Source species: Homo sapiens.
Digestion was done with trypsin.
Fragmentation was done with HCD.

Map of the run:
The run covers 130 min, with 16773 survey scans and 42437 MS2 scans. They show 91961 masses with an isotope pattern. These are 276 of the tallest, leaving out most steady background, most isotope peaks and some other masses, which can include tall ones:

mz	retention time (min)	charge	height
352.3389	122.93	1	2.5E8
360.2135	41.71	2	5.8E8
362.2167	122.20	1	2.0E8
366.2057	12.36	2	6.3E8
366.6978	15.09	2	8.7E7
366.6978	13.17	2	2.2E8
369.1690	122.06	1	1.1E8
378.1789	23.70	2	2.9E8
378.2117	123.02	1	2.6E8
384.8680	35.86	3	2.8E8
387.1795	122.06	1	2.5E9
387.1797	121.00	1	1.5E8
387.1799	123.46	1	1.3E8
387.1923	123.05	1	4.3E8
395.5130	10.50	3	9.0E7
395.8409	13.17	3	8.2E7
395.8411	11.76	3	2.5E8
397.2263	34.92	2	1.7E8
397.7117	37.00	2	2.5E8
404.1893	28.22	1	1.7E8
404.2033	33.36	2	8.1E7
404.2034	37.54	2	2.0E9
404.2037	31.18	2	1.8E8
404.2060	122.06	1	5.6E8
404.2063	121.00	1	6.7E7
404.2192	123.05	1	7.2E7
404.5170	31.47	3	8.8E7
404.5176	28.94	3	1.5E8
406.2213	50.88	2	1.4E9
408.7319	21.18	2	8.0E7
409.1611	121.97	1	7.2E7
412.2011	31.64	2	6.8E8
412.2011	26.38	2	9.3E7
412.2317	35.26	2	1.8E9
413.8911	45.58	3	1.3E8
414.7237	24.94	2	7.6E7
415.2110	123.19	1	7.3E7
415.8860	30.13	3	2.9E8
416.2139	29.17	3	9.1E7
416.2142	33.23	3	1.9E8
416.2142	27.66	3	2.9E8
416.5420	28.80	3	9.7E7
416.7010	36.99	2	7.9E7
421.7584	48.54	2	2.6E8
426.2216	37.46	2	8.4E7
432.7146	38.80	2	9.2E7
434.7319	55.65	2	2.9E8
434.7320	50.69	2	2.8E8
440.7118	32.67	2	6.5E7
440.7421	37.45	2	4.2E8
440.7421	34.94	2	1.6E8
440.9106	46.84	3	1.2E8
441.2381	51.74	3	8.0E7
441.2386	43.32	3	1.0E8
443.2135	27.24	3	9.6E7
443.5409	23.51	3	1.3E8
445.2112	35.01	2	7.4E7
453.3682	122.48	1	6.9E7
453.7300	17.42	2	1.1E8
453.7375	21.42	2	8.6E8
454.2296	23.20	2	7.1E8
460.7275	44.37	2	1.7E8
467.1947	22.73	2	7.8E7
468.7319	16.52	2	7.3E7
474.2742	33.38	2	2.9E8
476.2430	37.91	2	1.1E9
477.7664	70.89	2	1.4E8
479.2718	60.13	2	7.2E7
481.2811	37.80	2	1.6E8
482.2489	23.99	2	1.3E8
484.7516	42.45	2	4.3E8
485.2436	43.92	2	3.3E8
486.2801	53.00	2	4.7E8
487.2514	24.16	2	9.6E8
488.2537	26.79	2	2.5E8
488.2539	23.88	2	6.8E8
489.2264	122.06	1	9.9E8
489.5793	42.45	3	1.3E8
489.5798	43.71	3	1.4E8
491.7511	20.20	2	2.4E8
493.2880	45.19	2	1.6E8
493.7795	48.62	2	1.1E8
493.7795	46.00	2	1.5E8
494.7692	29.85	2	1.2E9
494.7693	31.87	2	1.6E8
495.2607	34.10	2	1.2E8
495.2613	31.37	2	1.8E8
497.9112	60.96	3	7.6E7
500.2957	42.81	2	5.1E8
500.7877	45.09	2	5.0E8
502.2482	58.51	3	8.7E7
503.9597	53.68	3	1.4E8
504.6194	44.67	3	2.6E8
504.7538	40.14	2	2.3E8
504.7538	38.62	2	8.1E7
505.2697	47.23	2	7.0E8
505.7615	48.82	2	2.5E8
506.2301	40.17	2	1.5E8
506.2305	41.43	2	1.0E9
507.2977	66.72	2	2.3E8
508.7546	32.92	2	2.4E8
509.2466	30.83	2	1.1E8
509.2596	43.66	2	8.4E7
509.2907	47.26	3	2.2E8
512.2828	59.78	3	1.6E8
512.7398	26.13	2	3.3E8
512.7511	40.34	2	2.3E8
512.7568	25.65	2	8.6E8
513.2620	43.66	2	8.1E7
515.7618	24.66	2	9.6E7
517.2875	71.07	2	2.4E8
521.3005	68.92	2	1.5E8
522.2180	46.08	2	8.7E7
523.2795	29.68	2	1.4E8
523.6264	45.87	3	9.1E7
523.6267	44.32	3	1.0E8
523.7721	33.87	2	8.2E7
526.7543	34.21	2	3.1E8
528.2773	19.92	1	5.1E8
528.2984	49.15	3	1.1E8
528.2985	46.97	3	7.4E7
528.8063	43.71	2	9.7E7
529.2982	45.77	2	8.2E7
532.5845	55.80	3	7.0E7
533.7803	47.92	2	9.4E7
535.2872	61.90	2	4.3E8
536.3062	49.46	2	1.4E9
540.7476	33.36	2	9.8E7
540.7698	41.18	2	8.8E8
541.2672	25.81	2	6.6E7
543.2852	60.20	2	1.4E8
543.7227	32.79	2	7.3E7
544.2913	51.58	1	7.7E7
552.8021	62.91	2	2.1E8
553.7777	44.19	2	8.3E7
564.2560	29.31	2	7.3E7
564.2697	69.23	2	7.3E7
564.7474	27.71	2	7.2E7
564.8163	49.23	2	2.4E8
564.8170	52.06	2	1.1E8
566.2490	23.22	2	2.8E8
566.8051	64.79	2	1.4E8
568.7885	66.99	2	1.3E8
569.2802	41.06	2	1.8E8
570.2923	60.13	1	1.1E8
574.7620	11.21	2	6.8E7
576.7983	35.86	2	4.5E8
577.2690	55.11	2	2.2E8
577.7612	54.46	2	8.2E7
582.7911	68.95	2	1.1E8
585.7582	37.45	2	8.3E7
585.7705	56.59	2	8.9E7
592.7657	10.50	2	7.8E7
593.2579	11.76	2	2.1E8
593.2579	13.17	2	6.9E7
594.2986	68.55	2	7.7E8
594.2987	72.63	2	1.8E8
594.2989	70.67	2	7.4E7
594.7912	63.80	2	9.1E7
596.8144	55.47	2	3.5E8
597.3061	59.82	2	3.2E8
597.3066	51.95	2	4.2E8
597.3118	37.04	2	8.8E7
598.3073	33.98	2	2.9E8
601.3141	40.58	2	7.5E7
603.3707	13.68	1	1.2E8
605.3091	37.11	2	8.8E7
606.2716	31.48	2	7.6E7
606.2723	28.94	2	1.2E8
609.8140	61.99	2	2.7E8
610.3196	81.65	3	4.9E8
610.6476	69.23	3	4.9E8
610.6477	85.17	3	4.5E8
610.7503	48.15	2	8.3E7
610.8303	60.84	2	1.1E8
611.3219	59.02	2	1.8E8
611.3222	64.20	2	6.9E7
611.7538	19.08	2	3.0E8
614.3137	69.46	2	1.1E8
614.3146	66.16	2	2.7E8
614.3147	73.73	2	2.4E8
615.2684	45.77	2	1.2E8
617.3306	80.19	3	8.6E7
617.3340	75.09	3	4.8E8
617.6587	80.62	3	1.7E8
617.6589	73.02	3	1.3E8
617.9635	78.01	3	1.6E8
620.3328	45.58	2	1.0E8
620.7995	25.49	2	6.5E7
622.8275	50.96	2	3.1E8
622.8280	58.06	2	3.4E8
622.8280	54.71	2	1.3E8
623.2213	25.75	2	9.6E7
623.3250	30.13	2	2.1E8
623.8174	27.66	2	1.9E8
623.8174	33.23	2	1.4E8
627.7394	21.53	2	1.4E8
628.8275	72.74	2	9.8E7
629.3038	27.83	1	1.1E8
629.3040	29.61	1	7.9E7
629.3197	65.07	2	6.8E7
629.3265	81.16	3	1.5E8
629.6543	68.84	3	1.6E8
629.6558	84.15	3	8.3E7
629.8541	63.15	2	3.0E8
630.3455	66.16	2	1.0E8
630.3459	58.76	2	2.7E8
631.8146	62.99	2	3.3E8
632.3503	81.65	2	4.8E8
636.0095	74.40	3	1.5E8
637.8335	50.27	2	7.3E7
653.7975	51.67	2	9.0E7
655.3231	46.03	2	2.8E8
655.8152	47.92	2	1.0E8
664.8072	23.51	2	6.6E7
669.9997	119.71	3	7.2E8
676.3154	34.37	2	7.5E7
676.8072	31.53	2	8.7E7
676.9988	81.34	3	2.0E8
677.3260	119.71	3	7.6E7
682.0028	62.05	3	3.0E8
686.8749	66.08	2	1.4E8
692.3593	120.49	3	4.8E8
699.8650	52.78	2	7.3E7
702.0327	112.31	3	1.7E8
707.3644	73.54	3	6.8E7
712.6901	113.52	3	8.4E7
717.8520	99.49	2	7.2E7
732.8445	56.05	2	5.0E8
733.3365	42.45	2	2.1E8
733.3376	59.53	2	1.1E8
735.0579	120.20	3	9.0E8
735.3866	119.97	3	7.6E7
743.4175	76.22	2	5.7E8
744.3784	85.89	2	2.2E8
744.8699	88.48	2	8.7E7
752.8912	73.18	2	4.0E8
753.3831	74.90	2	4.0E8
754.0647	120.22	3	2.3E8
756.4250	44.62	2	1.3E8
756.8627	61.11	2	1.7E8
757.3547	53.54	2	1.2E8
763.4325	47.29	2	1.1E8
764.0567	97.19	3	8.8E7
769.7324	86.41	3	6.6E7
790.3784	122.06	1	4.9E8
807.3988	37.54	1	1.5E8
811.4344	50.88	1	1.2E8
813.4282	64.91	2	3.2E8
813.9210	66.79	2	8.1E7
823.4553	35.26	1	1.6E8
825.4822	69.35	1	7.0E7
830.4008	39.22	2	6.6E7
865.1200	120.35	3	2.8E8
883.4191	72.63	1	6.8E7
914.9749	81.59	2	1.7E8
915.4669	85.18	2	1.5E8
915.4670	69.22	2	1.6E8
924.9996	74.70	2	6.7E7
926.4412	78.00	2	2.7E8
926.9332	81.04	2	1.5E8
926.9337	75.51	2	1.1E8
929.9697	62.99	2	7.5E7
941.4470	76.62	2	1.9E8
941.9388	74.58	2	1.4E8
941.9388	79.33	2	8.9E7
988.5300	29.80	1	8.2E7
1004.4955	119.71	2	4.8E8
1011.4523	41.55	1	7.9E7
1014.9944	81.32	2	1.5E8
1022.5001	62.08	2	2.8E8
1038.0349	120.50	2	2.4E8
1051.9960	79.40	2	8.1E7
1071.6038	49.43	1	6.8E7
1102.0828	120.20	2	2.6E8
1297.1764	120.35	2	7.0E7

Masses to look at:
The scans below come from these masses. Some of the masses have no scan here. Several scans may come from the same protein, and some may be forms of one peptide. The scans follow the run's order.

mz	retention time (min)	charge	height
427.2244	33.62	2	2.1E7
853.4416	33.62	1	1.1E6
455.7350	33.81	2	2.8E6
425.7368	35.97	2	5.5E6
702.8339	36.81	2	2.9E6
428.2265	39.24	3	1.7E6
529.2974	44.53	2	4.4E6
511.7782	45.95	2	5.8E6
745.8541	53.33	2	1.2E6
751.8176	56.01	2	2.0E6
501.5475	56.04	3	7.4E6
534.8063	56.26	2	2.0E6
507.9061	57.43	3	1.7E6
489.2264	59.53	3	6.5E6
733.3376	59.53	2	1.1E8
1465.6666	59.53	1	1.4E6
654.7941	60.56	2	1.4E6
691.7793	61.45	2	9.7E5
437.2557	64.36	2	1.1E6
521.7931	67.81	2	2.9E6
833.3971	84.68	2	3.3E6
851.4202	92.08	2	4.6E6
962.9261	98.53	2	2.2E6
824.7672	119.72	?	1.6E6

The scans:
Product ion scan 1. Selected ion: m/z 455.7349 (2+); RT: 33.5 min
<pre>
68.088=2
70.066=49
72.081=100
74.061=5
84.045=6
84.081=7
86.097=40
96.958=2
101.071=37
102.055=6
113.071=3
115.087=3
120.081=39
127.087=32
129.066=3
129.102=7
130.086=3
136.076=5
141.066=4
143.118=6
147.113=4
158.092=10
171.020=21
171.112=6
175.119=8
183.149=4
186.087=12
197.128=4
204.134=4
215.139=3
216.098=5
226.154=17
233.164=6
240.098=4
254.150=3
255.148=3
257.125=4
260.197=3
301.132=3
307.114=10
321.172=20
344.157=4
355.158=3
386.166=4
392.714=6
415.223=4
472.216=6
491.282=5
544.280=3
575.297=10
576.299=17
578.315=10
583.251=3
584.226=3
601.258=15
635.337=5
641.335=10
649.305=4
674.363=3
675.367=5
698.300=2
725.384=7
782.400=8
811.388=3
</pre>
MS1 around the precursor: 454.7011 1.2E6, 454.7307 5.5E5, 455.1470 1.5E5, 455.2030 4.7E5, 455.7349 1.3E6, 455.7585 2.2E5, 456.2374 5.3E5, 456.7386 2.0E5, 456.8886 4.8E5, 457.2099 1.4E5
Leading candidate: (cam)-AGFSSGSLK (confidence 70%)
Protein: Keratin, type I cuticular Ha5 (KRT35, Q92764) (or a close relative), if the peptide is right
Identified fragments:
84.081 Imm-K-17
86.097 Imm-L/I
101.071 a(1)
120.081 Imm-F
129.066 b(1)
129.102 y(1)-18
130.086 y(1)-17
147.113 y(1)
158.092 a(2)
186.087 b(2)
260.197 y(2)
491.282 y(5)
578.315 y(6)
725.384 y(7)
782.400 y(8)

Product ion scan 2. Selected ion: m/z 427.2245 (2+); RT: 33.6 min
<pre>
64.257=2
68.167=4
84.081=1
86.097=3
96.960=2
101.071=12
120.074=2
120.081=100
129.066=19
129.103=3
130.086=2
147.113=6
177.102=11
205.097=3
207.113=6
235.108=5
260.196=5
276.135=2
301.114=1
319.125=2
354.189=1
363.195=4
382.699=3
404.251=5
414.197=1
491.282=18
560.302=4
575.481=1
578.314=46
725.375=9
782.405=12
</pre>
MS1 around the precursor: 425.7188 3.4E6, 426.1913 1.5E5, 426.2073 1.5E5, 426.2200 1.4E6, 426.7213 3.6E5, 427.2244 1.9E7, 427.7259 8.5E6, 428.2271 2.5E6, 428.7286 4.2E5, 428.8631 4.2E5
Leading candidate: AGFSSGSLK (confidence 99%)
Protein: Keratin, type I cuticular Ha5 (KRT35, Q92764) (or a close relative)
Identified fragments:
84.081 Imm-K-17
86.097 Imm-L/I
101.071 a(2)
120.081 Imm-F
129.066 b(2)
129.103 y(1)-18
130.086 y(1)-17
147.113 y(1)
177.102 int(GF-28)
205.097 int(GF)
207.113 int(FS-28)
235.108 int(FS)
260.196 y(2)
276.135 b(3)
319.125 int(SSGS)
354.189 y(7)-18(2+)
363.195 y(7)(2+)
382.699 y(8)-18(2+)
404.251 y(4)
491.282 y(5)
560.302 y(6)-18
578.314 y(6)
782.405 y(8)

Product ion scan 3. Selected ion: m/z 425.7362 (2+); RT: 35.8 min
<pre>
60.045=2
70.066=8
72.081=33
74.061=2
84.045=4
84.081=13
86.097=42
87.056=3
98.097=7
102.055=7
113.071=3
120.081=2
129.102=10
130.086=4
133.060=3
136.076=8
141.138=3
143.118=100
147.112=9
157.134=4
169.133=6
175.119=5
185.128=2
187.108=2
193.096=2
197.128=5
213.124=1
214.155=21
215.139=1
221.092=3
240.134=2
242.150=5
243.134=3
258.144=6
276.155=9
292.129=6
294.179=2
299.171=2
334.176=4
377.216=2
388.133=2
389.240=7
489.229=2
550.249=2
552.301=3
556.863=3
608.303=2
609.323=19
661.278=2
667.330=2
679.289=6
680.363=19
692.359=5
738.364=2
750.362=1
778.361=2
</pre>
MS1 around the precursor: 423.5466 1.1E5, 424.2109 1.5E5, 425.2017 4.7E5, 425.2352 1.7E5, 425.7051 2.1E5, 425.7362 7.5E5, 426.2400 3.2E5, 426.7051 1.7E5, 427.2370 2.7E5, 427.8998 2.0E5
Leading candidate: (cam)-LAGYLEK (confidence 85%)
Protein: Keratin, type I cuticular Ha5 (KRT35, Q92764) (or a close relative)
Identified fragments:
84.045 Imm-E-18
84.081 Imm-K-17
86.097 Imm-L/I
102.055 Imm-E
129.102 y(1)-18
130.086 y(1)-17
136.076 Imm-Y
143.118 a(1)
147.112 y(1)
193.096 int(GY-28)
214.155 a(2)
215.139 int(LE-28)
221.092 int(GY)
242.150 b(2)
243.134 int(LE)
258.144 y(2)-18
276.155 y(2)
292.129 int(AGY)
299.171 b(3)
334.176 int(GYL)
389.240 y(3)
552.301 y(4)
609.323 y(5)
680.363 y(6)

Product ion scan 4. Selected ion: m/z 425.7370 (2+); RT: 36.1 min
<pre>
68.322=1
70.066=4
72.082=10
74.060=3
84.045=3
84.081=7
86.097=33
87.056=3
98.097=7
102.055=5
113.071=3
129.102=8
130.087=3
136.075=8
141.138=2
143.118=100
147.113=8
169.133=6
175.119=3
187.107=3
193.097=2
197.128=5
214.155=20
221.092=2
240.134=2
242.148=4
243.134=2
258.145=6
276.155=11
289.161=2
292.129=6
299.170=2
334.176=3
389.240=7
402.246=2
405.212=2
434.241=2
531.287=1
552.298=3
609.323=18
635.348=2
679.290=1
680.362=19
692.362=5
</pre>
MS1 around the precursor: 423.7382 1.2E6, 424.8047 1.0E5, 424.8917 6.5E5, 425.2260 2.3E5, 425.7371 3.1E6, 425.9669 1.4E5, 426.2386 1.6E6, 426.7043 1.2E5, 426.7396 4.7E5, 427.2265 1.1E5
Same precursor as scan 3 and at about the same time. Recurring here: scan 3's b(2), b(3), y(1), y(2), y(3), y(4), y(5) and y(6).
Leading candidate: (cam)-LAGYLEK (confidence 85%)
Protein: Keratin, type I cuticular Ha5 (KRT35, Q92764) (or a close relative)
Identified fragments:
84.045 Imm-E-18
84.081 Imm-K-17
86.097 Imm-L/I
102.055 Imm-E
129.102 y(1)-18
130.087 y(1)-17
136.075 Imm-Y
143.118 a(1)
147.113 y(1)
193.097 int(GY-28)
214.155 a(2)
221.092 int(GY)
242.148 b(2)
243.134 int(LE)
258.145 y(2)-18
276.155 y(2)
292.129 int(AGY)
299.170 b(3)
334.176 int(GYL)
389.240 y(3)
405.212 int(AGYL)
552.298 y(4)
609.323 y(5)
680.362 y(6)

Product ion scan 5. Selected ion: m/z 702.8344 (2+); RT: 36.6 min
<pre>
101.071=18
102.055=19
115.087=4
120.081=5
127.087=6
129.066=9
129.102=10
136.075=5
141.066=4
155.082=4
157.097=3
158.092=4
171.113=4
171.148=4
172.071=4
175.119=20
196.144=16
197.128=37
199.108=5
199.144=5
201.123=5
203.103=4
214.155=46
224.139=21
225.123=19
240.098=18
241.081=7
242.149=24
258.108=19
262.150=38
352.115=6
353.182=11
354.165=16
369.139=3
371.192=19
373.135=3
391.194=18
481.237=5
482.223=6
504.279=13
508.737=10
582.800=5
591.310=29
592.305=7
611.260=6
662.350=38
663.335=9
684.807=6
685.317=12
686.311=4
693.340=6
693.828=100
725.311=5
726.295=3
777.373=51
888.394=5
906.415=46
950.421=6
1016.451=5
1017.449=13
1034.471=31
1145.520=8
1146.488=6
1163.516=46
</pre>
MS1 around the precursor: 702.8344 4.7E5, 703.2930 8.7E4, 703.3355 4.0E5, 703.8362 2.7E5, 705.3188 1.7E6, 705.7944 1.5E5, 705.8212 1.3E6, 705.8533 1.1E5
Leading candidate: QLEQEN(deam)ASLESR (confidence 99%)
Protein: Keratin, type I cuticular Ha5 (KRT35, Q92764) (or a close relative)
Identified fragments:
101.071 a(1)
102.055 Imm-E
158.092 y(1)-17
175.119 y(1)
201.123 int(SL)
214.155 a(2)
224.139 b(2)-18
225.123 b(2)-17
240.098 int(EQ-18)
242.149 b(2)
258.108 int(EQ)
262.150 y(2)
353.182 b(3)-18
354.165 b(3)-17
371.192 b(3)
373.135 int(QEN(deam))
391.194 y(3)
481.237 b(4)-18
482.223 b(4)-17
504.279 y(4)
508.737 y(9)-18(2+)
591.310 y(5)
662.350 y(6)
693.828 precursor-18(2+)
725.311 b(6)-18
726.295 b(6)-17
777.373 y(7)
906.415 y(8)
1017.449 y(9)-17
1034.471 y(9)
1146.488 y(10)-17
1163.516 y(10)

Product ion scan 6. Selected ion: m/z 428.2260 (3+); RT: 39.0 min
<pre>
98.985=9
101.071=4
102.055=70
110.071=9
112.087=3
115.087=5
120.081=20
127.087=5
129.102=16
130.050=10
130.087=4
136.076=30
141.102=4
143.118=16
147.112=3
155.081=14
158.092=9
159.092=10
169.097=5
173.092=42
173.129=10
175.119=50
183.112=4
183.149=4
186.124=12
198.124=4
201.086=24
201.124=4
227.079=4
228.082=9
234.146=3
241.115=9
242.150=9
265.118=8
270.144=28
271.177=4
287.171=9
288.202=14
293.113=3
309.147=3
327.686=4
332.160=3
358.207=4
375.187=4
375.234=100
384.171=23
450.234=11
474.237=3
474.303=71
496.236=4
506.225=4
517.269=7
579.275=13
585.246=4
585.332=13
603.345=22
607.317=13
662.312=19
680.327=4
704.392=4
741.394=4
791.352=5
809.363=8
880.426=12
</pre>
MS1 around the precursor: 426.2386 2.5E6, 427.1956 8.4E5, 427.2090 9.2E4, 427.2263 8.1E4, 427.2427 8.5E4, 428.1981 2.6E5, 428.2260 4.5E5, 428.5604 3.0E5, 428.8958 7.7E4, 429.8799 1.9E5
Leading candidate: (cam)-TKYETEVSLR (confidence 60%); alternatively TK(cam)YETEVSLR (confidence 10%)
Protein: Keratin, type I cuticular Ha5 (KRT35, Q92764) (or a close relative), if the peptide is right
Identified fragments (best match):
102.055 Imm-E
112.087 Imm-R-17
136.076 Imm-Y
158.092 y(1)-17
173.129 int(SL-28)
175.119 y(1)
183.112 int(SL-18)
201.124 int(SL)
265.118 int(YE-28)
270.144 b(2)-17
271.177 y(2)-17
287.171 b(2)
288.202 y(2)
293.113 int(YE)
358.207 y(3)-17
375.234 y(3)
450.234 b(3)
474.303 y(4)
579.275 b(4)
585.332 y(5)-18
603.345 y(5)
662.312 b(5)-18
680.327 b(5)
704.392 y(6)
791.352 b(6)-18
809.363 b(6)

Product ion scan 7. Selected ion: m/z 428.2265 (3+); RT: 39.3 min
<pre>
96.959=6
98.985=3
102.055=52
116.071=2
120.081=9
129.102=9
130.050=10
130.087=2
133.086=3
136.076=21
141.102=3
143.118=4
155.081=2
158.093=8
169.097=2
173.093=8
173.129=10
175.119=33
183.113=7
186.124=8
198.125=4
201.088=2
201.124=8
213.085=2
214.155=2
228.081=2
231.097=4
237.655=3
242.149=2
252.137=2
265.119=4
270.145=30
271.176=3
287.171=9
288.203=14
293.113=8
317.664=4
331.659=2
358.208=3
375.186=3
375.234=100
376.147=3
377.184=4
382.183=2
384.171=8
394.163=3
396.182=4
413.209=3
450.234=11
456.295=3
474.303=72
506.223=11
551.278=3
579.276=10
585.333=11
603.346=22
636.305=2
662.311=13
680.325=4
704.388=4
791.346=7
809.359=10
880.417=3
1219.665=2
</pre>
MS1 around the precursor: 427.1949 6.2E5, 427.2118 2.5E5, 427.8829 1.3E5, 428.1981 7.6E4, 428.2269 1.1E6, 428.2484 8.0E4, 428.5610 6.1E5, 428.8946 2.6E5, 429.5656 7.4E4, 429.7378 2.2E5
Leading candidate: (cam)-TKYETEVSLR (confidence 65%); alternatively TK(cam)YETEVSLR (confidence 10%)
Protein: Keratin, type I cuticular Ha5 (KRT35, Q92764) (or a close relative), if the peptide is right
Identified fragments (best match):
102.055 Imm-E
136.076 Imm-Y
158.093 y(1)-17
173.129 int(SL-28)
175.119 y(1)
183.113 int(SL-18)
201.124 int(SL)
213.085 int(ET-18)
231.097 int(ET)
237.655 y(4)(2+)
265.119 int(YE-28)
270.145 b(2)-17
271.176 y(2)-17
287.171 b(2)
288.203 y(2)
293.113 int(YE)
331.659 b(5)-18(2+)
358.208 y(3)-17
375.234 y(3)
376.147 int(YET-18)
394.163 int(YET)
396.182 b(6)-18(2+)
450.234 b(3)
456.295 y(4)-18
474.303 y(4)
551.278 a(4)
579.276 b(4)
585.333 y(5)-18
603.346 y(5)
662.311 b(5)-18
680.325 b(5)
704.388 y(6)
809.359 b(6)

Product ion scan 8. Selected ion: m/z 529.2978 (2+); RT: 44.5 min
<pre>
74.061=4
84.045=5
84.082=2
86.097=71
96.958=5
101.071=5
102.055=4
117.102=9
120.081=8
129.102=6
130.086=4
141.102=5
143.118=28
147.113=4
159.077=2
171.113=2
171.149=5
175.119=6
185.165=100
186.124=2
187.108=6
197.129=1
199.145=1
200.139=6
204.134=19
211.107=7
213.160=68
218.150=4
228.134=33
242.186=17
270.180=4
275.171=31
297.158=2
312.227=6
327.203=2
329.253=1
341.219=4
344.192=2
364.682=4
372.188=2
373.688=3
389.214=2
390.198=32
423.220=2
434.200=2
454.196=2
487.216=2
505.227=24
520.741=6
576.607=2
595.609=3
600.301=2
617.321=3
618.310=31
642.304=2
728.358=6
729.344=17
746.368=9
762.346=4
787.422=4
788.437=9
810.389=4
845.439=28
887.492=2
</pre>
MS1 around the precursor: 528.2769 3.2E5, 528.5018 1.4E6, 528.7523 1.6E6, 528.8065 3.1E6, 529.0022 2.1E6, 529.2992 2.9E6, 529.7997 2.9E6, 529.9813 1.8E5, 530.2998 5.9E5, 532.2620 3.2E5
Leading candidate: LVVEIDNAK(cam) (confidence 60%)
Protein: Keratin, type I cuticular Ha5 (KRT35, Q92764) (or a close relative), if the peptide is right
Identified fragments:
84.045 Imm-E-18
86.097 Imm-L/I
102.055 Imm-E
171.149 int(VV-28)
185.165 a(2)
186.124 y(1)-18
187.108 y(1)-17
199.145 int(VV)
204.134 y(1)
213.160 b(2)
275.171 y(2)
312.227 b(3)
364.682 y(6)-18(2+)
372.188 y(3)-17
373.688 y(6)(2+)
389.214 y(3)
423.220 y(7)(2+)
487.216 y(4)-17
600.301 y(5)-17
617.321 y(5)
728.358 y(6)-18
729.344 y(6)-17
746.368 y(6)
845.439 y(7)

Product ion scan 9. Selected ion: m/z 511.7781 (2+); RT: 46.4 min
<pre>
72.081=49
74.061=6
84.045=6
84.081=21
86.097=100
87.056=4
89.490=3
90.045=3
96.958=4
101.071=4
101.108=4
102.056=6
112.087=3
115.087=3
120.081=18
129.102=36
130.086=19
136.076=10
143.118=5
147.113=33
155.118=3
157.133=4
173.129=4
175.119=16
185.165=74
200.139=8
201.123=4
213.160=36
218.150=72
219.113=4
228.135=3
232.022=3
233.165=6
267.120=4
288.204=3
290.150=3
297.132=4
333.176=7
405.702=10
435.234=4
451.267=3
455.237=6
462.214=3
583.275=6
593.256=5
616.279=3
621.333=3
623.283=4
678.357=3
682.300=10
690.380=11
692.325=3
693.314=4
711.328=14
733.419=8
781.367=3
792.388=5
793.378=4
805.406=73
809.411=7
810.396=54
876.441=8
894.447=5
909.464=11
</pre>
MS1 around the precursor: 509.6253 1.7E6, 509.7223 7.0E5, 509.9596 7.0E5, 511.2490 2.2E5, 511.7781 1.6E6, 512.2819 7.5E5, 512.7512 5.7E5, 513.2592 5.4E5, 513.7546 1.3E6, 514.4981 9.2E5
Leading candidate: LVVEIDNAK with a sodium ion in place of a proton (+21.982 Da) (unlocalised) (confidence 90%)
Protein: Keratin, type I cuticular Ha5 (KRT35, Q92764) (or a close relative)
Identified fragments:
72.081 Imm-V
84.045 Imm-E-18
84.081 Imm-K-17
86.097 Imm-L/I
87.056 Imm-N
101.108 Imm-K
102.056 Imm-E
129.102 y(1)-18
130.086 y(1)-17
147.113 y(1)
185.165 a(2)
200.139 y(2)-18
201.123 y(2)-17
213.160 b(2)
218.150 y(2)
405.702 y(7)(2+)
455.237 y(8)(2+)
693.314 y(6)-18
711.328 y(6)
792.388 y(7)-18
805.406 b(7)
810.396 y(7)
876.441 b(8)
909.464 y(8)

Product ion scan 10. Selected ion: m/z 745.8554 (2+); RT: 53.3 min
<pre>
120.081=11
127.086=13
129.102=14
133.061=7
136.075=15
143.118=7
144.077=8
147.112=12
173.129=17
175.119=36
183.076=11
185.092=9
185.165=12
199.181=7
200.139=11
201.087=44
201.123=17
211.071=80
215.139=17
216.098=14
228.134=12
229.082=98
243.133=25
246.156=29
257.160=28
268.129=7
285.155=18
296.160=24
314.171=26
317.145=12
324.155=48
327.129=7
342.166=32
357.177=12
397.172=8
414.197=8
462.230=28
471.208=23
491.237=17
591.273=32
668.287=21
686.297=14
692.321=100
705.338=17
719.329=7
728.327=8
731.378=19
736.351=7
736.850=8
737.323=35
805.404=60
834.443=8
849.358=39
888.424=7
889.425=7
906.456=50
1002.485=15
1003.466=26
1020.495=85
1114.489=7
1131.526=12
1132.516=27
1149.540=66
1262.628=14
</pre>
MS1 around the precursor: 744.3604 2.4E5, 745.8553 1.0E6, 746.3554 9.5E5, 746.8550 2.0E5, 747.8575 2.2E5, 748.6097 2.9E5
Leading candidate: (+26)-DSLENTLTESEAR (confidence 90%)
Protein: Keratin, type I cuticular Ha1 (KRT31, Q15323) (or a close relative)
Identified fragments:
173.129 int(SL-28)
175.119 y(1)
201.087 a(2)
201.123 int(SL)
211.071 b(2)-18
215.139 int(TL)
216.098 int(NT)
229.082 b(2)
243.133 int(LE)
246.156 y(2)
314.171 a(3)
324.155 b(3)-18
342.166 b(3)
357.177 int(LEN)
462.230 y(4)
471.208 b(4)
591.273 y(5)
668.287 b(6)-18
686.297 b(6)
692.321 y(6)
736.850 precursor-18(2+)
805.404 y(7)
889.425 y(8)-17
906.456 y(8)
1002.485 y(9)-18
1003.466 y(9)-17
1020.495 y(9)
1131.526 y(10)-18
1132.516 y(10)-17
1149.540 y(10)
1262.628 y(11)

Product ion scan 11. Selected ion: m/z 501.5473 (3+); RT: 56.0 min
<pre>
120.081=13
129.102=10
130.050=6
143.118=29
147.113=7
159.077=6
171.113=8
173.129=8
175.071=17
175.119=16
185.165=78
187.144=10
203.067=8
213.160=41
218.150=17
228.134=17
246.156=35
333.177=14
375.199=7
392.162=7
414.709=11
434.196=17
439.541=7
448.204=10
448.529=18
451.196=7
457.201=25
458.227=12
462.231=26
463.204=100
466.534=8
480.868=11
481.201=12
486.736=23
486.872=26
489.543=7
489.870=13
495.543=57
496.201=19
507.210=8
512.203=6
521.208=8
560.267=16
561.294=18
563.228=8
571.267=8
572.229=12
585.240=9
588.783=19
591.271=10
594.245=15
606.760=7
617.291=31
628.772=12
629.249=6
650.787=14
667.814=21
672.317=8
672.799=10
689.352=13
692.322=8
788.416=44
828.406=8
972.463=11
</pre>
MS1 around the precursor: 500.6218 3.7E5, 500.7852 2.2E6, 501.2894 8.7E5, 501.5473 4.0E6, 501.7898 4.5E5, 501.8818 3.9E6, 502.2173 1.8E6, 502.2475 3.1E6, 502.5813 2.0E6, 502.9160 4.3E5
Compared with scan 10, this peptide measures about 11.92 Da heavier. The peaks in common include scan 10's y(1), y(2), y(4), y(5) and y(6).
Leading candidate: DSLENTLTESEAR with a calcium ion in place of two protons (+37.947 Da) (unlocalised) (confidence 90%)
Protein: Keratin, type I cuticular Ha1 (KRT31, Q15323) (or a close relative)
Identified fragments:
175.071 a(2)
175.119 y(1)
203.067 b(2)
246.156 y(2)
375.199 y(3)
434.196 y(11)(3+)
462.231 y(4)
463.204 y(12)(3+)
495.543 precursor-18(3+)
585.240 y(10)-18(2+)
591.271 y(5)
594.245 y(10)(2+)
650.787 y(11)(2+)
692.322 y(6)

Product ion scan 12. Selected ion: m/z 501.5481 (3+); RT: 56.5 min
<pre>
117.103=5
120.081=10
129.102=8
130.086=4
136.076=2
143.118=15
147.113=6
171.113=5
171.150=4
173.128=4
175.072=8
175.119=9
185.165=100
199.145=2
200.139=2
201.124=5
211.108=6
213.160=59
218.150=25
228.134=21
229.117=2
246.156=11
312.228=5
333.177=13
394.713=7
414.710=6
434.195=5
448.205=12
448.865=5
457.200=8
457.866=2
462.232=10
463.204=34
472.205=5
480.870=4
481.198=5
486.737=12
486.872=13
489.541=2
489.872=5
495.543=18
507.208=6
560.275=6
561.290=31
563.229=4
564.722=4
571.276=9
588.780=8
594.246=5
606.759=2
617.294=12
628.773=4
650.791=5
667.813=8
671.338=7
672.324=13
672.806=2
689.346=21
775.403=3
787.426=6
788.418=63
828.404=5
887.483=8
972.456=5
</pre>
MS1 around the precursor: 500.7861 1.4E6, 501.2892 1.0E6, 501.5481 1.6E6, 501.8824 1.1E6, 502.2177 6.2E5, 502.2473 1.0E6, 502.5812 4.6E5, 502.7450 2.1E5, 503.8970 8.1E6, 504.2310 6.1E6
Leading candidate: DSLENTLTESEAR plus a calcium ion in place of two protons (+37.947 Da), site not determined (confidence 35%)
Protein: Keratin, type I cuticular Ha1 (KRT31, Q15323) (or a close relative), if the peptide is right
Identified fragments:
175.072 a(2)
175.119 y(1)
246.156 y(2)
434.195 y(11)(3+)
462.232 y(4)
463.204 y(12)(3+)
495.543 precursor-18(3+)
594.246 y(10)(2+)
650.791 y(11)(2+)

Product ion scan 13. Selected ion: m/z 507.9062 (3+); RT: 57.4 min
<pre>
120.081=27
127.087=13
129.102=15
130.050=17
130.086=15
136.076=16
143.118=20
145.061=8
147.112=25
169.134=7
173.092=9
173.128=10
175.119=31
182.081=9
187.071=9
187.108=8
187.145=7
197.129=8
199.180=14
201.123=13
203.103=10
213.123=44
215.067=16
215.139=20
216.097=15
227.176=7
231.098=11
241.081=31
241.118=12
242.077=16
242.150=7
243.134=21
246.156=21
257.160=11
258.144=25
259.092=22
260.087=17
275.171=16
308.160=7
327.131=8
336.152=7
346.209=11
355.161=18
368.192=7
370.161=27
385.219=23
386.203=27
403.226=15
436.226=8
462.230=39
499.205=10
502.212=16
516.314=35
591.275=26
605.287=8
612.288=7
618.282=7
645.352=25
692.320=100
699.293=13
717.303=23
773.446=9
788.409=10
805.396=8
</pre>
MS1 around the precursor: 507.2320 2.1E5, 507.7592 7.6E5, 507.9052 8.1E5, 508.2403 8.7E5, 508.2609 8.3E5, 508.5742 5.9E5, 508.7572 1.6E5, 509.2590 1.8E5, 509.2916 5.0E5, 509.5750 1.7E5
Relative to scan 11, this peptide measures about 19.08 Da heavier. Shared peaks include scan 11's y(1), y(2), y(4), y(5) and y(6).
Leading candidate: (cam)-DSLENTLTESEAR (confidence 65%); alternatively D(cam)SLENTLTESEAR (confidence 10%)
Protein: Keratin, type I cuticular Ha1 (KRT31, Q15323) (or a close relative), if the peptide is right
Identified fragments (best match):
145.061 a(1)
175.119 y(1)
242.077 b(2)-18
246.156 y(2)
260.087 b(2)
355.161 b(3)-18
462.230 y(4)
502.212 b(4)
591.275 y(5)
692.320 y(6)
699.293 b(6)-18
717.303 b(6)
805.396 y(7)

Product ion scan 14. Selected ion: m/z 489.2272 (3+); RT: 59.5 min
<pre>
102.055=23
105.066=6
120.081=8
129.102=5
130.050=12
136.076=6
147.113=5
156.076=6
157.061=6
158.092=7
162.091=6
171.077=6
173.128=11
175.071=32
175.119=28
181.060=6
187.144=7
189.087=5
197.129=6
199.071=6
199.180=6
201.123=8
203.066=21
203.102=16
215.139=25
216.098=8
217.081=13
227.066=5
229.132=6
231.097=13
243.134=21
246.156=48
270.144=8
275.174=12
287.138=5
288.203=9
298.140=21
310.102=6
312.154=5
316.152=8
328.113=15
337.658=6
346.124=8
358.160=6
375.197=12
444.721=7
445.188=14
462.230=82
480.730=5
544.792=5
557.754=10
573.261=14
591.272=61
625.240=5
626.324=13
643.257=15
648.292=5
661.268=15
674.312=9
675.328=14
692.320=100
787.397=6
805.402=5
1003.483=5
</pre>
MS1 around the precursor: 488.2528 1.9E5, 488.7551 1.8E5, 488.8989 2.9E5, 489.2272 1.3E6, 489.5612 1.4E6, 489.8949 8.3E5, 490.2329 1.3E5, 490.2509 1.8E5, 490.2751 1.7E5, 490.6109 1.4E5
Compared with scan 10, this peptide measures about 25.04 Da lighter. The peaks in common include scan 10's y(1), y(2), y(4), y(5), y(6) and y(7). Shifted by that mass: scan 10's b(6) to 661.268.
Leading candidate: DSLEN(deam)TLTESEAR (confidence 95%)
Protein: Keratin, type I cuticular Ha1 (KRT31, Q15323) (or a close relative)
Identified fragments:
102.055 Imm-E
158.092 y(1)-17
173.128 int(SL-28)
175.071 a(2)
175.119 y(1)
187.144 int(TL-28)
189.087 int(N(deam)T-28)
197.129 int(TL-18)
199.071 int(N(deam)T-18)
201.123 int(SL)
203.066 b(2)
203.102 int(TE-28)
215.139 int(TL)
217.081 int(N(deam)T)
229.132 y(2)-17
231.097 int(TE)
243.134 int(LE)
246.156 y(2)
287.138 y(5)-18(2+)
298.140 b(3)-18
316.152 b(3)
328.113 int(EN(deam)T-18)
337.658 y(6)-18(2+)
346.124 int(EN(deam)T)
358.160 int(LEN(deam))
375.197 y(3)
444.721 y(8)-18(2+)
445.188 b(4)
462.230 y(4)
573.261 y(5)-18
591.272 y(5)
643.257 b(6)-18
661.268 b(6)
674.312 y(6)-18
692.320 y(6)
787.397 y(7)-18
805.402 y(7)

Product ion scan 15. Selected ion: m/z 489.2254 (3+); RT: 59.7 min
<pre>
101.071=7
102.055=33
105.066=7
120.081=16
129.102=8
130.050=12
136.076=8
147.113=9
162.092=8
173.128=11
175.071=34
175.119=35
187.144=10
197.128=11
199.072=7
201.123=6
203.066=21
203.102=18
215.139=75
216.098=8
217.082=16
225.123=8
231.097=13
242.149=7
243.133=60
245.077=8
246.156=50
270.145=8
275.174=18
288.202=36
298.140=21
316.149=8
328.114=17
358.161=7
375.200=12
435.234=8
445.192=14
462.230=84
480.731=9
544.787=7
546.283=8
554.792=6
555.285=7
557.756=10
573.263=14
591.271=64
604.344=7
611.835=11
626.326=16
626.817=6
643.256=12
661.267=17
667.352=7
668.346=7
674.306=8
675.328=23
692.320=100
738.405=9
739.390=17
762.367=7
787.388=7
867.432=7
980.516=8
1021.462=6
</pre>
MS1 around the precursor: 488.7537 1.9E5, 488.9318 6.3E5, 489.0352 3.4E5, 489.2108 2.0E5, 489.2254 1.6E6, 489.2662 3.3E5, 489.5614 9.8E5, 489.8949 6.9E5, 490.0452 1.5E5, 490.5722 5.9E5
Same precursor as scan 14 and at about the same time. The peaks in common include scan 14's b(4), b(6), y(1), y(2), y(3), y(4), y(5) and y(6).
Leading candidate: DSLEN(deam)TLTESEAR (confidence 95%)
Protein: Keratin, type I cuticular Ha1 (KRT31, Q15323) (or a close relative)
Identified fragments:
102.055 Imm-E
173.128 int(SL-28)
175.071 a(2)
175.119 y(1)
187.144 int(TL-28)
197.128 int(TL-18)
199.072 int(N(deam)T-18)
201.123 int(SL)
203.066 b(2)
203.102 int(TE-28)
215.139 int(TL)
217.082 int(N(deam)T)
225.123 int(LE-18)
231.097 int(TE)
243.133 int(LE)
245.077 int(EN(deam))
246.156 y(2)
298.140 b(3)-18
316.149 b(3)
358.161 int(LEN(deam))
375.200 y(3)
445.192 b(4)
462.230 y(4)
573.263 y(5)-18
591.271 y(5)
643.256 b(6)-18
661.267 b(6)
674.306 y(6)-18
692.320 y(6)
787.388 y(7)-18

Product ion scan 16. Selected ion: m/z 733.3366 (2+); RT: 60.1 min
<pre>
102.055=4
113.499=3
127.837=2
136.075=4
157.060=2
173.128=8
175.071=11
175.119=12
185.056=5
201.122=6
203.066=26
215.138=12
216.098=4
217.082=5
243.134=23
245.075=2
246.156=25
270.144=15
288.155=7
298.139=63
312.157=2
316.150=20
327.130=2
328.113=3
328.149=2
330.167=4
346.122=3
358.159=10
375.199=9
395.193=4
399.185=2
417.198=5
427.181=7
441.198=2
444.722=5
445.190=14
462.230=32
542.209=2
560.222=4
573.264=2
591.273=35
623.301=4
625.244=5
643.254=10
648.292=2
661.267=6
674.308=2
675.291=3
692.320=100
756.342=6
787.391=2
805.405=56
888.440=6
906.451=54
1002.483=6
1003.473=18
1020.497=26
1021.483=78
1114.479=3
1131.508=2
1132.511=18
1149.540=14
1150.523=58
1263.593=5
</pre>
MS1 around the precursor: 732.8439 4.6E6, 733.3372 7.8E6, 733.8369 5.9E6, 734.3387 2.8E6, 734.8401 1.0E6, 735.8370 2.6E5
The same neutral mass as scan 14, in a different charge state. Recurring here: scan 14's b(6), y(1), y(2), y(3), y(4), y(5), y(6) and y(7).
Leading candidate: DSLEN(deam)TLTESEAR (confidence 99%)
Protein: Keratin, type I cuticular Ha1 (KRT31, Q15323) (or a close relative)
Identified fragments:
102.055 Imm-E
173.128 int(SL-28)
175.071 a(2)
175.119 y(1)
185.056 b(2)-18
201.122 int(SL)
203.066 b(2)
215.138 int(TL)
217.082 int(N(deam)T)
243.134 int(LE)
245.075 int(EN(deam))
246.156 y(2)
288.155 a(3)
298.139 b(3)-18
312.157 int(SLE-18)
316.150 b(3)
328.113 int(EN(deam)T-18)
330.167 int(SLE)
346.122 int(EN(deam)T)
358.159 int(LEN(deam))
375.199 y(3)
417.198 a(4)
427.181 b(4)-18
444.722 y(8)-18(2+)
445.190 b(4)
462.230 y(4)
542.209 b(5)-18
560.222 b(5)
573.264 y(5)-18
591.273 y(5)
623.301 y(11)-18(2+)
643.254 b(6)-18
661.267 b(6)
674.308 y(6)-18
675.291 y(6)-17
692.320 y(6)
756.342 b(7)-18
787.391 y(7)-18
805.405 y(7)
888.440 y(8)-18
906.451 y(8)
1003.473 y(9)-18
1021.483 y(9)
1132.511 y(10)-18
1150.523 y(10)

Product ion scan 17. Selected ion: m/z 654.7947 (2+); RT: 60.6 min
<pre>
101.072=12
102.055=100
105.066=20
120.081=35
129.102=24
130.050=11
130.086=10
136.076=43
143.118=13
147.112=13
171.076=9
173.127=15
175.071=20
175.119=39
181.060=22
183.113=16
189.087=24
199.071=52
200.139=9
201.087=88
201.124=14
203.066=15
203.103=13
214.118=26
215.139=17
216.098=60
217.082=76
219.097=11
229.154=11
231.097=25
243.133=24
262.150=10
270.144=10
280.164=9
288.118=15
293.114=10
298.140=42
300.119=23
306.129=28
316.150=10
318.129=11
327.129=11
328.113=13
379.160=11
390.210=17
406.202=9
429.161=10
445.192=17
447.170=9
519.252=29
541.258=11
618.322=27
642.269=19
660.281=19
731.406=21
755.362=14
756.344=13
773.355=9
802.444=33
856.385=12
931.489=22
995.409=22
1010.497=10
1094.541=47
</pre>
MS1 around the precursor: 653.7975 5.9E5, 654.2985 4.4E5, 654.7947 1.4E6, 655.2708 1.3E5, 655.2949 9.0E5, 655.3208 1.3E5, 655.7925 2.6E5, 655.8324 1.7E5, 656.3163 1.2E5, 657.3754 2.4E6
Against scan 15, the neutral mass is about 157.08 Da lighter. Shared peaks include that scan's b(2), b(3) and b(4).
Leading candidate: DSLENTLTESEA (confidence 99%)
Protein: Keratin, type I cuticular Ha1 (KRT31, Q15323) (or a close relative)
Identified fragments:
102.055 Imm-E
175.071 a(2)
201.087 y(2)-18
203.066 b(2)
219.097 y(2)
288.118 y(3)-18
298.140 b(3)-18
300.119 int(TES-18)
306.129 y(3)
316.150 b(3)
318.129 int(TES)
445.192 b(4)
447.170 int(TESE)
642.269 b(6)-18
660.281 b(6)
755.362 b(7)-18
756.344 b(7)-17

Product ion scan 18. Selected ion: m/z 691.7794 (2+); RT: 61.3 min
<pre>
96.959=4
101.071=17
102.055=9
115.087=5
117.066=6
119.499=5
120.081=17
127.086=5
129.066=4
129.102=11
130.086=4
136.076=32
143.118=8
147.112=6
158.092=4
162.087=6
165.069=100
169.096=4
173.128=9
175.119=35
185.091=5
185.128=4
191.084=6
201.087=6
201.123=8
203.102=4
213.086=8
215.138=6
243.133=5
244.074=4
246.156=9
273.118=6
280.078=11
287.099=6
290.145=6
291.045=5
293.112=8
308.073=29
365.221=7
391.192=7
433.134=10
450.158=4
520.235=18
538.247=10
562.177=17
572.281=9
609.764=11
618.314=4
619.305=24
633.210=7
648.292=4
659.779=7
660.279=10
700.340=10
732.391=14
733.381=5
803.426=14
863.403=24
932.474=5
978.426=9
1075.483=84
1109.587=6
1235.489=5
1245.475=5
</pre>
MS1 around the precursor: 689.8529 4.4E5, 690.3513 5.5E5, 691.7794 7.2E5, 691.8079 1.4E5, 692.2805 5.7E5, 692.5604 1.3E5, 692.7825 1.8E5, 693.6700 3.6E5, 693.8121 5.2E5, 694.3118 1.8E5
Leading candidate: M(ox)C(cam)PDYQSYFR (confidence 99%)
Protein: Keratin, type I cuticular Ha5 (KRT35, Q92764) (or a close relative)
Identified fragments:
101.071 Imm-Q
120.081 Imm-F
136.076 Imm-Y
158.092 y(1)-17
175.119 y(1)
244.074 b(2)-64
280.078 a(2)
308.073 b(2)
538.247 y(8)(2+)
572.281 y(4)
659.779 precursor-64(2+)
660.279 precursor-64(2+) 13C
700.340 y(5)
863.403 y(6)
978.426 y(7)
1075.483 y(8)

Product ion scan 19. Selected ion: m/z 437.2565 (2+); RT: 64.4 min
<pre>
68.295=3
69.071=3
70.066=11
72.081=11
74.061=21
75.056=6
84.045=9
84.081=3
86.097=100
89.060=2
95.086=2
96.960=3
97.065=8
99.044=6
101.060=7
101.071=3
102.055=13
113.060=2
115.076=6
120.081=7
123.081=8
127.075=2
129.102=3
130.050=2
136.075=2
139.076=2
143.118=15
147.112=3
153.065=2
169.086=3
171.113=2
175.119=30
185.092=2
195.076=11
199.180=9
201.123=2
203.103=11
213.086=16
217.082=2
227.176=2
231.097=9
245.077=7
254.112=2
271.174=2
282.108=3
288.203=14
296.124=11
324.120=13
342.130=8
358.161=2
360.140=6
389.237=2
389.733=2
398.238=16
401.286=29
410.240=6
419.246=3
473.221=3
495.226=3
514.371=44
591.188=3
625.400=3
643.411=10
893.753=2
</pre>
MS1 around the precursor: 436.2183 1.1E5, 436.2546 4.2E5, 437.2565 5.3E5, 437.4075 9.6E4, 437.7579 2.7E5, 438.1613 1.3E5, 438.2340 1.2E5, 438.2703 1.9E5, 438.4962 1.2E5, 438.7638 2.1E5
Leading candidate: TEQ(deam)LIIR (confidence 99%)
Protein: NPC intracellular cholesterol transporter 1 (NPC1, O15118)
Identified fragments:
74.061 a(1)
84.045 Imm-E-18
86.097 Imm-L/I
102.055 Imm-E
175.119 y(1)
199.180 int(LI-28)
203.103 a(2)
213.086 b(2)-18
227.176 int(LI)
231.097 b(2)
271.174 y(2)-17
288.203 y(2)
342.130 b(3)-18
360.140 b(3)
401.286 y(3)
473.221 b(4)
514.371 y(4)
643.411 y(5)

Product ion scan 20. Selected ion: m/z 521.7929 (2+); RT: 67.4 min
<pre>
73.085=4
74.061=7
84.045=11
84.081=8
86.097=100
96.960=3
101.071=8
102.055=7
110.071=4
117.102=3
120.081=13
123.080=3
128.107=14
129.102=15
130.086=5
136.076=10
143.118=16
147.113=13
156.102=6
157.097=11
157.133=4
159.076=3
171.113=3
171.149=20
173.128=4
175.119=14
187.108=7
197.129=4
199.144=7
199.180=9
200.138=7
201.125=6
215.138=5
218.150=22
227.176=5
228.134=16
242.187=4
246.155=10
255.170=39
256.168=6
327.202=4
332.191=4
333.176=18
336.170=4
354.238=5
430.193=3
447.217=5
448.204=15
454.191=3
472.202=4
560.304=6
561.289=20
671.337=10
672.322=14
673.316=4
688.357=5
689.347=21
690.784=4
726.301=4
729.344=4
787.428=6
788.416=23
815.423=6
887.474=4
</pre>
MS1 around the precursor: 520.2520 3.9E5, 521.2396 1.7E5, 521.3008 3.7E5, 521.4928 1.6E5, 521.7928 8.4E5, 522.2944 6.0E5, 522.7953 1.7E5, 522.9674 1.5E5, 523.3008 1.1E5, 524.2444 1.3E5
Leading candidate: (ac)-LVVEIDNAK (confidence 85%)
Protein: Keratin, type I cuticular Ha5 (KRT35, Q92764) (or a close relative)
Identified fragments:
84.045 Imm-E-18
84.081 Imm-K-17
86.097 Imm-L/I
102.055 Imm-E
128.107 a(1)
129.102 y(1)-18
130.086 y(1)-17
147.113 y(1)
156.102 b(1)
171.149 int(VV-28)
199.144 int(VV)
200.138 y(2)-18
201.125 y(2)-17
218.150 y(2)
227.176 a(2)
255.170 b(2)
332.191 y(3)
336.170 y(6)-18(2+)
354.238 b(3)
430.193 y(4)-17
447.217 y(4)
472.202 int(EIDN)
560.304 y(5)
671.337 y(6)-18
672.322 y(6)-17
689.347 y(6)
788.416 y(7)
887.474 y(8)

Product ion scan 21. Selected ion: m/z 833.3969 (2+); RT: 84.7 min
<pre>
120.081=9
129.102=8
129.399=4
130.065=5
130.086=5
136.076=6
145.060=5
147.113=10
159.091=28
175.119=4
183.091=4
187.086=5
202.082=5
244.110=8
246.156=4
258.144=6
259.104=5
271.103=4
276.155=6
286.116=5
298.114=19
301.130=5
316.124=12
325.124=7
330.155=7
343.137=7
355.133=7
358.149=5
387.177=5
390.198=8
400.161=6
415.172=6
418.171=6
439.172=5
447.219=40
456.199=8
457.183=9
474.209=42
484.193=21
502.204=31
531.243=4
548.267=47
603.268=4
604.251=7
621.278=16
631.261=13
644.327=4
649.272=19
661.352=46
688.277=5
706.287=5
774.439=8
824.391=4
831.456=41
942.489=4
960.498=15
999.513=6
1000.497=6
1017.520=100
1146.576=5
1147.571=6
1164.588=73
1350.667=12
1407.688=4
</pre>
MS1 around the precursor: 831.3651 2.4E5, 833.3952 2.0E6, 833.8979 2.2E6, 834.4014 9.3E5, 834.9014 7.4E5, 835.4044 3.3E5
Leading candidate: SGGGGWFGEGILTGNEK (confidence 99%)
Protein: Keratin, type I cuticular Ha5 (KRT35, Q92764) (or a close relative)
Identified fragments:
120.081 Imm-F
129.102 y(1)-18
130.086 y(1)-17
145.060 b(2)
147.113 y(1)
159.091 Imm-W
202.082 b(3)
258.144 y(2)-18
259.104 b(4)
276.155 y(2)
298.114 b(5)-18
301.130 int(GGW)
316.124 b(5)
358.149 int(GGGW)
390.198 y(3)
447.219 y(4)
474.209 a(6)
484.193 b(6)-18
502.204 b(6)
531.243 y(5)-17
548.267 y(5)
621.278 a(7)
631.261 b(7)-18
644.327 y(6)-17
649.272 b(7)
661.352 y(6)
688.277 b(8)-18
706.287 b(8)
774.439 y(7)
824.391 precursor-18(2+)
831.456 y(8)
942.489 y(9)-18
960.498 y(9)
999.513 y(10)-18
1000.497 y(10)-17
1017.520 y(10)
1146.576 y(11)-18
1147.571 y(11)-17
1164.588 y(11)
1350.667 y(12)
1407.688 y(13)

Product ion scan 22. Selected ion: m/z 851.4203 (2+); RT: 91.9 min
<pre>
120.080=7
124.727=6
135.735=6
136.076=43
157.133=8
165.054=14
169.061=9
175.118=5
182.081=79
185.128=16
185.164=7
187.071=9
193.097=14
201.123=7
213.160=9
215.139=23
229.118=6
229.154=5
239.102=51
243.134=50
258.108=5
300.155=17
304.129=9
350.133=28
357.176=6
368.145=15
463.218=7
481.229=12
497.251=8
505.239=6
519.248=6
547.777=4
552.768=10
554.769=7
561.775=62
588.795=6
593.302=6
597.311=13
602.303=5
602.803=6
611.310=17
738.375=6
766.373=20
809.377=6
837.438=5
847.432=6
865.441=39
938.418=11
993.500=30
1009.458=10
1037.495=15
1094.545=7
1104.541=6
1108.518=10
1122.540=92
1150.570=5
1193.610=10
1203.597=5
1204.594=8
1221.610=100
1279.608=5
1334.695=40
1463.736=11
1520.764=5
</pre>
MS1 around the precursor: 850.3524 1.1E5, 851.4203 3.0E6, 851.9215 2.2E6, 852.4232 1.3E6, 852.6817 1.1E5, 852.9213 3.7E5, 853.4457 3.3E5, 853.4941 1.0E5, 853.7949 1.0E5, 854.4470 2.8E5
Leading candidate: LASELDHVQEVLEGY (confidence 99%)
Identified fragments:
136.076 Imm-Y
157.133 a(2)
169.061 int(EG-18)
182.081 y(1)
185.128 b(2)
185.164 int(VL-28)
187.071 int(EG)
201.123 int(LD-28)
213.160 int(VL)
215.139 int(EL-28)
229.118 int(LD)
239.102 y(2)
243.134 int(EL)
258.108 int(QE)
300.155 int(LEG)
350.133 y(3)-18
357.176 int(VQE)
368.145 y(3)
463.218 y(4)-18
481.229 y(4)
497.251 b(9)(2+)
552.768 b(10)-18(2+)
561.775 b(10)(2+)
602.303 b(11)-18(2+)
602.803 b(11)-18(2+) 13C
611.310 b(11)(2+)
738.375 a(7)
766.373 b(7)
847.432 b(8)-18
865.441 b(8)
993.500 b(9)
1094.545 a(10)
1104.541 b(10)-18
1122.540 b(10)
1193.610 a(11)
1203.597 b(11)-18
1204.594 b(11)-17
1221.610 b(11)
1334.695 b(12)
1463.736 b(13)
1520.764 b(14)

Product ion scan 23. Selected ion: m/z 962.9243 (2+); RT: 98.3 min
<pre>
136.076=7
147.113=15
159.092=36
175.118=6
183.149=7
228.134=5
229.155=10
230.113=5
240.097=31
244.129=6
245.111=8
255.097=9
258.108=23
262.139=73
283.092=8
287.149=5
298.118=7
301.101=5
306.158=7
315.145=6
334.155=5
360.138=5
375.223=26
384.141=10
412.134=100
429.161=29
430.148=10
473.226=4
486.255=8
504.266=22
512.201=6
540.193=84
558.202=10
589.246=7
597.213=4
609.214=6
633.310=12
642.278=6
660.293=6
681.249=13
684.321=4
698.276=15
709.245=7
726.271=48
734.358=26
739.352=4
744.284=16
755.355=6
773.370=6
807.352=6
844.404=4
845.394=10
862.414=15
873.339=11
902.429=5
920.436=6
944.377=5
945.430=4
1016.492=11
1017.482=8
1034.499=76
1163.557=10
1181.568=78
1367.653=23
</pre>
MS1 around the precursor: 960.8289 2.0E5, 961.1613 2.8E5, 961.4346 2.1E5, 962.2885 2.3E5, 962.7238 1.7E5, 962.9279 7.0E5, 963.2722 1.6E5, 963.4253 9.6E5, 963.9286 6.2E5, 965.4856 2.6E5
Leading candidate: none found

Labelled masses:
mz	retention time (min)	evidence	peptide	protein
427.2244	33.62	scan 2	AGFSSGSLK	KRT35 (or a close relative)
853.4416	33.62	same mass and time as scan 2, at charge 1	AGFSSGSLK	KRT35 (or a close relative)
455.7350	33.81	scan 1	(cam)-AGFSSGSLK (uncertain)	KRT35 (or a close relative), if the peptide is right
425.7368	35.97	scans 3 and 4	(cam)-LAGYLEK	KRT35 (or a close relative)
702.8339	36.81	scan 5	QLEQEN(deam)ASLESR	KRT35 (or a close relative)
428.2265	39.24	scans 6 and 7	(cam)-TKYETEVSLR (uncertain)	KRT35 (or a close relative), if the peptide is right
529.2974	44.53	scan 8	LVVEIDNAK(cam) (uncertain)	KRT35 (or a close relative), if the peptide is right
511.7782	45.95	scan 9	LVVEIDNAK and a sodium ion in place of a proton (+21.982 Da), position not fixed by the fragments	KRT35 (or a close relative)
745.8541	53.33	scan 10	(+26)-DSLENTLTESEAR	KRT31 (or a close relative)
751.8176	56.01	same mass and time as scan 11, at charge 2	DSLENTLTESEAR + a calcium ion in place of two protons (+37.947 Da) (site open)	KRT31 (or a close relative)
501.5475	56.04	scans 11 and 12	DSLENTLTESEAR and a calcium ion in place of two protons (+37.947 Da), position not fixed by the fragments	KRT31 (or a close relative)
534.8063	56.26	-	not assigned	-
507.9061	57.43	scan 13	(cam)-DSLENTLTESEAR (uncertain)	KRT31 (or a close relative), if the peptide is right
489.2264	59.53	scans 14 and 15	DSLEN(deam)TLTESEAR	KRT31 (or a close relative)
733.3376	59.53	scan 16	DSLEN(deam)TLTESEAR	KRT31 (or a close relative)
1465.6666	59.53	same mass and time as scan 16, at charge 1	DSLEN(deam)TLTESEAR	KRT31 (or a close relative)
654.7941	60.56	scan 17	DSLENTLTESEA	KRT31 (or a close relative)
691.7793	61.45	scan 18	M(ox)C(cam)PDYQSYFR	KRT35 (or a close relative)
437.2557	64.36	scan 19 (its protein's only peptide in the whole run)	TEQ(deam)LIIR	NPC1 (rests on one peptide)
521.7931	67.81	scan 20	(ac)-LVVEIDNAK	KRT35 (or a close relative)
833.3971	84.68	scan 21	SGGGGWFGEGILTGNEK	KRT35 (or a close relative)
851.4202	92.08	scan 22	LASELDHVQEVLEGY	-
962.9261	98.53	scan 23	not assigned	-
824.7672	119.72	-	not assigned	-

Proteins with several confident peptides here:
- Scans 2, 3, 4, 5, 9, 18, 20 and 21: 6 peptides of Keratin, type I cuticular Ha5 (KRT35, Q92764). These scans cover residues 8-16, 82-98, 108-114, 117-128, 140-149 and 168-176 of its 455 residues. Scans 1, 6, 7 and 8 may belong here too.
- Scans 10, 11, 14, 15, 16 and 17: 2 peptides of Keratin, type I cuticular Ha1 (KRT31, Q15323). These scans cover residues 294-306 of its 416 residues. Each could also come from a close relative. Scans 12 and 13 may belong here too.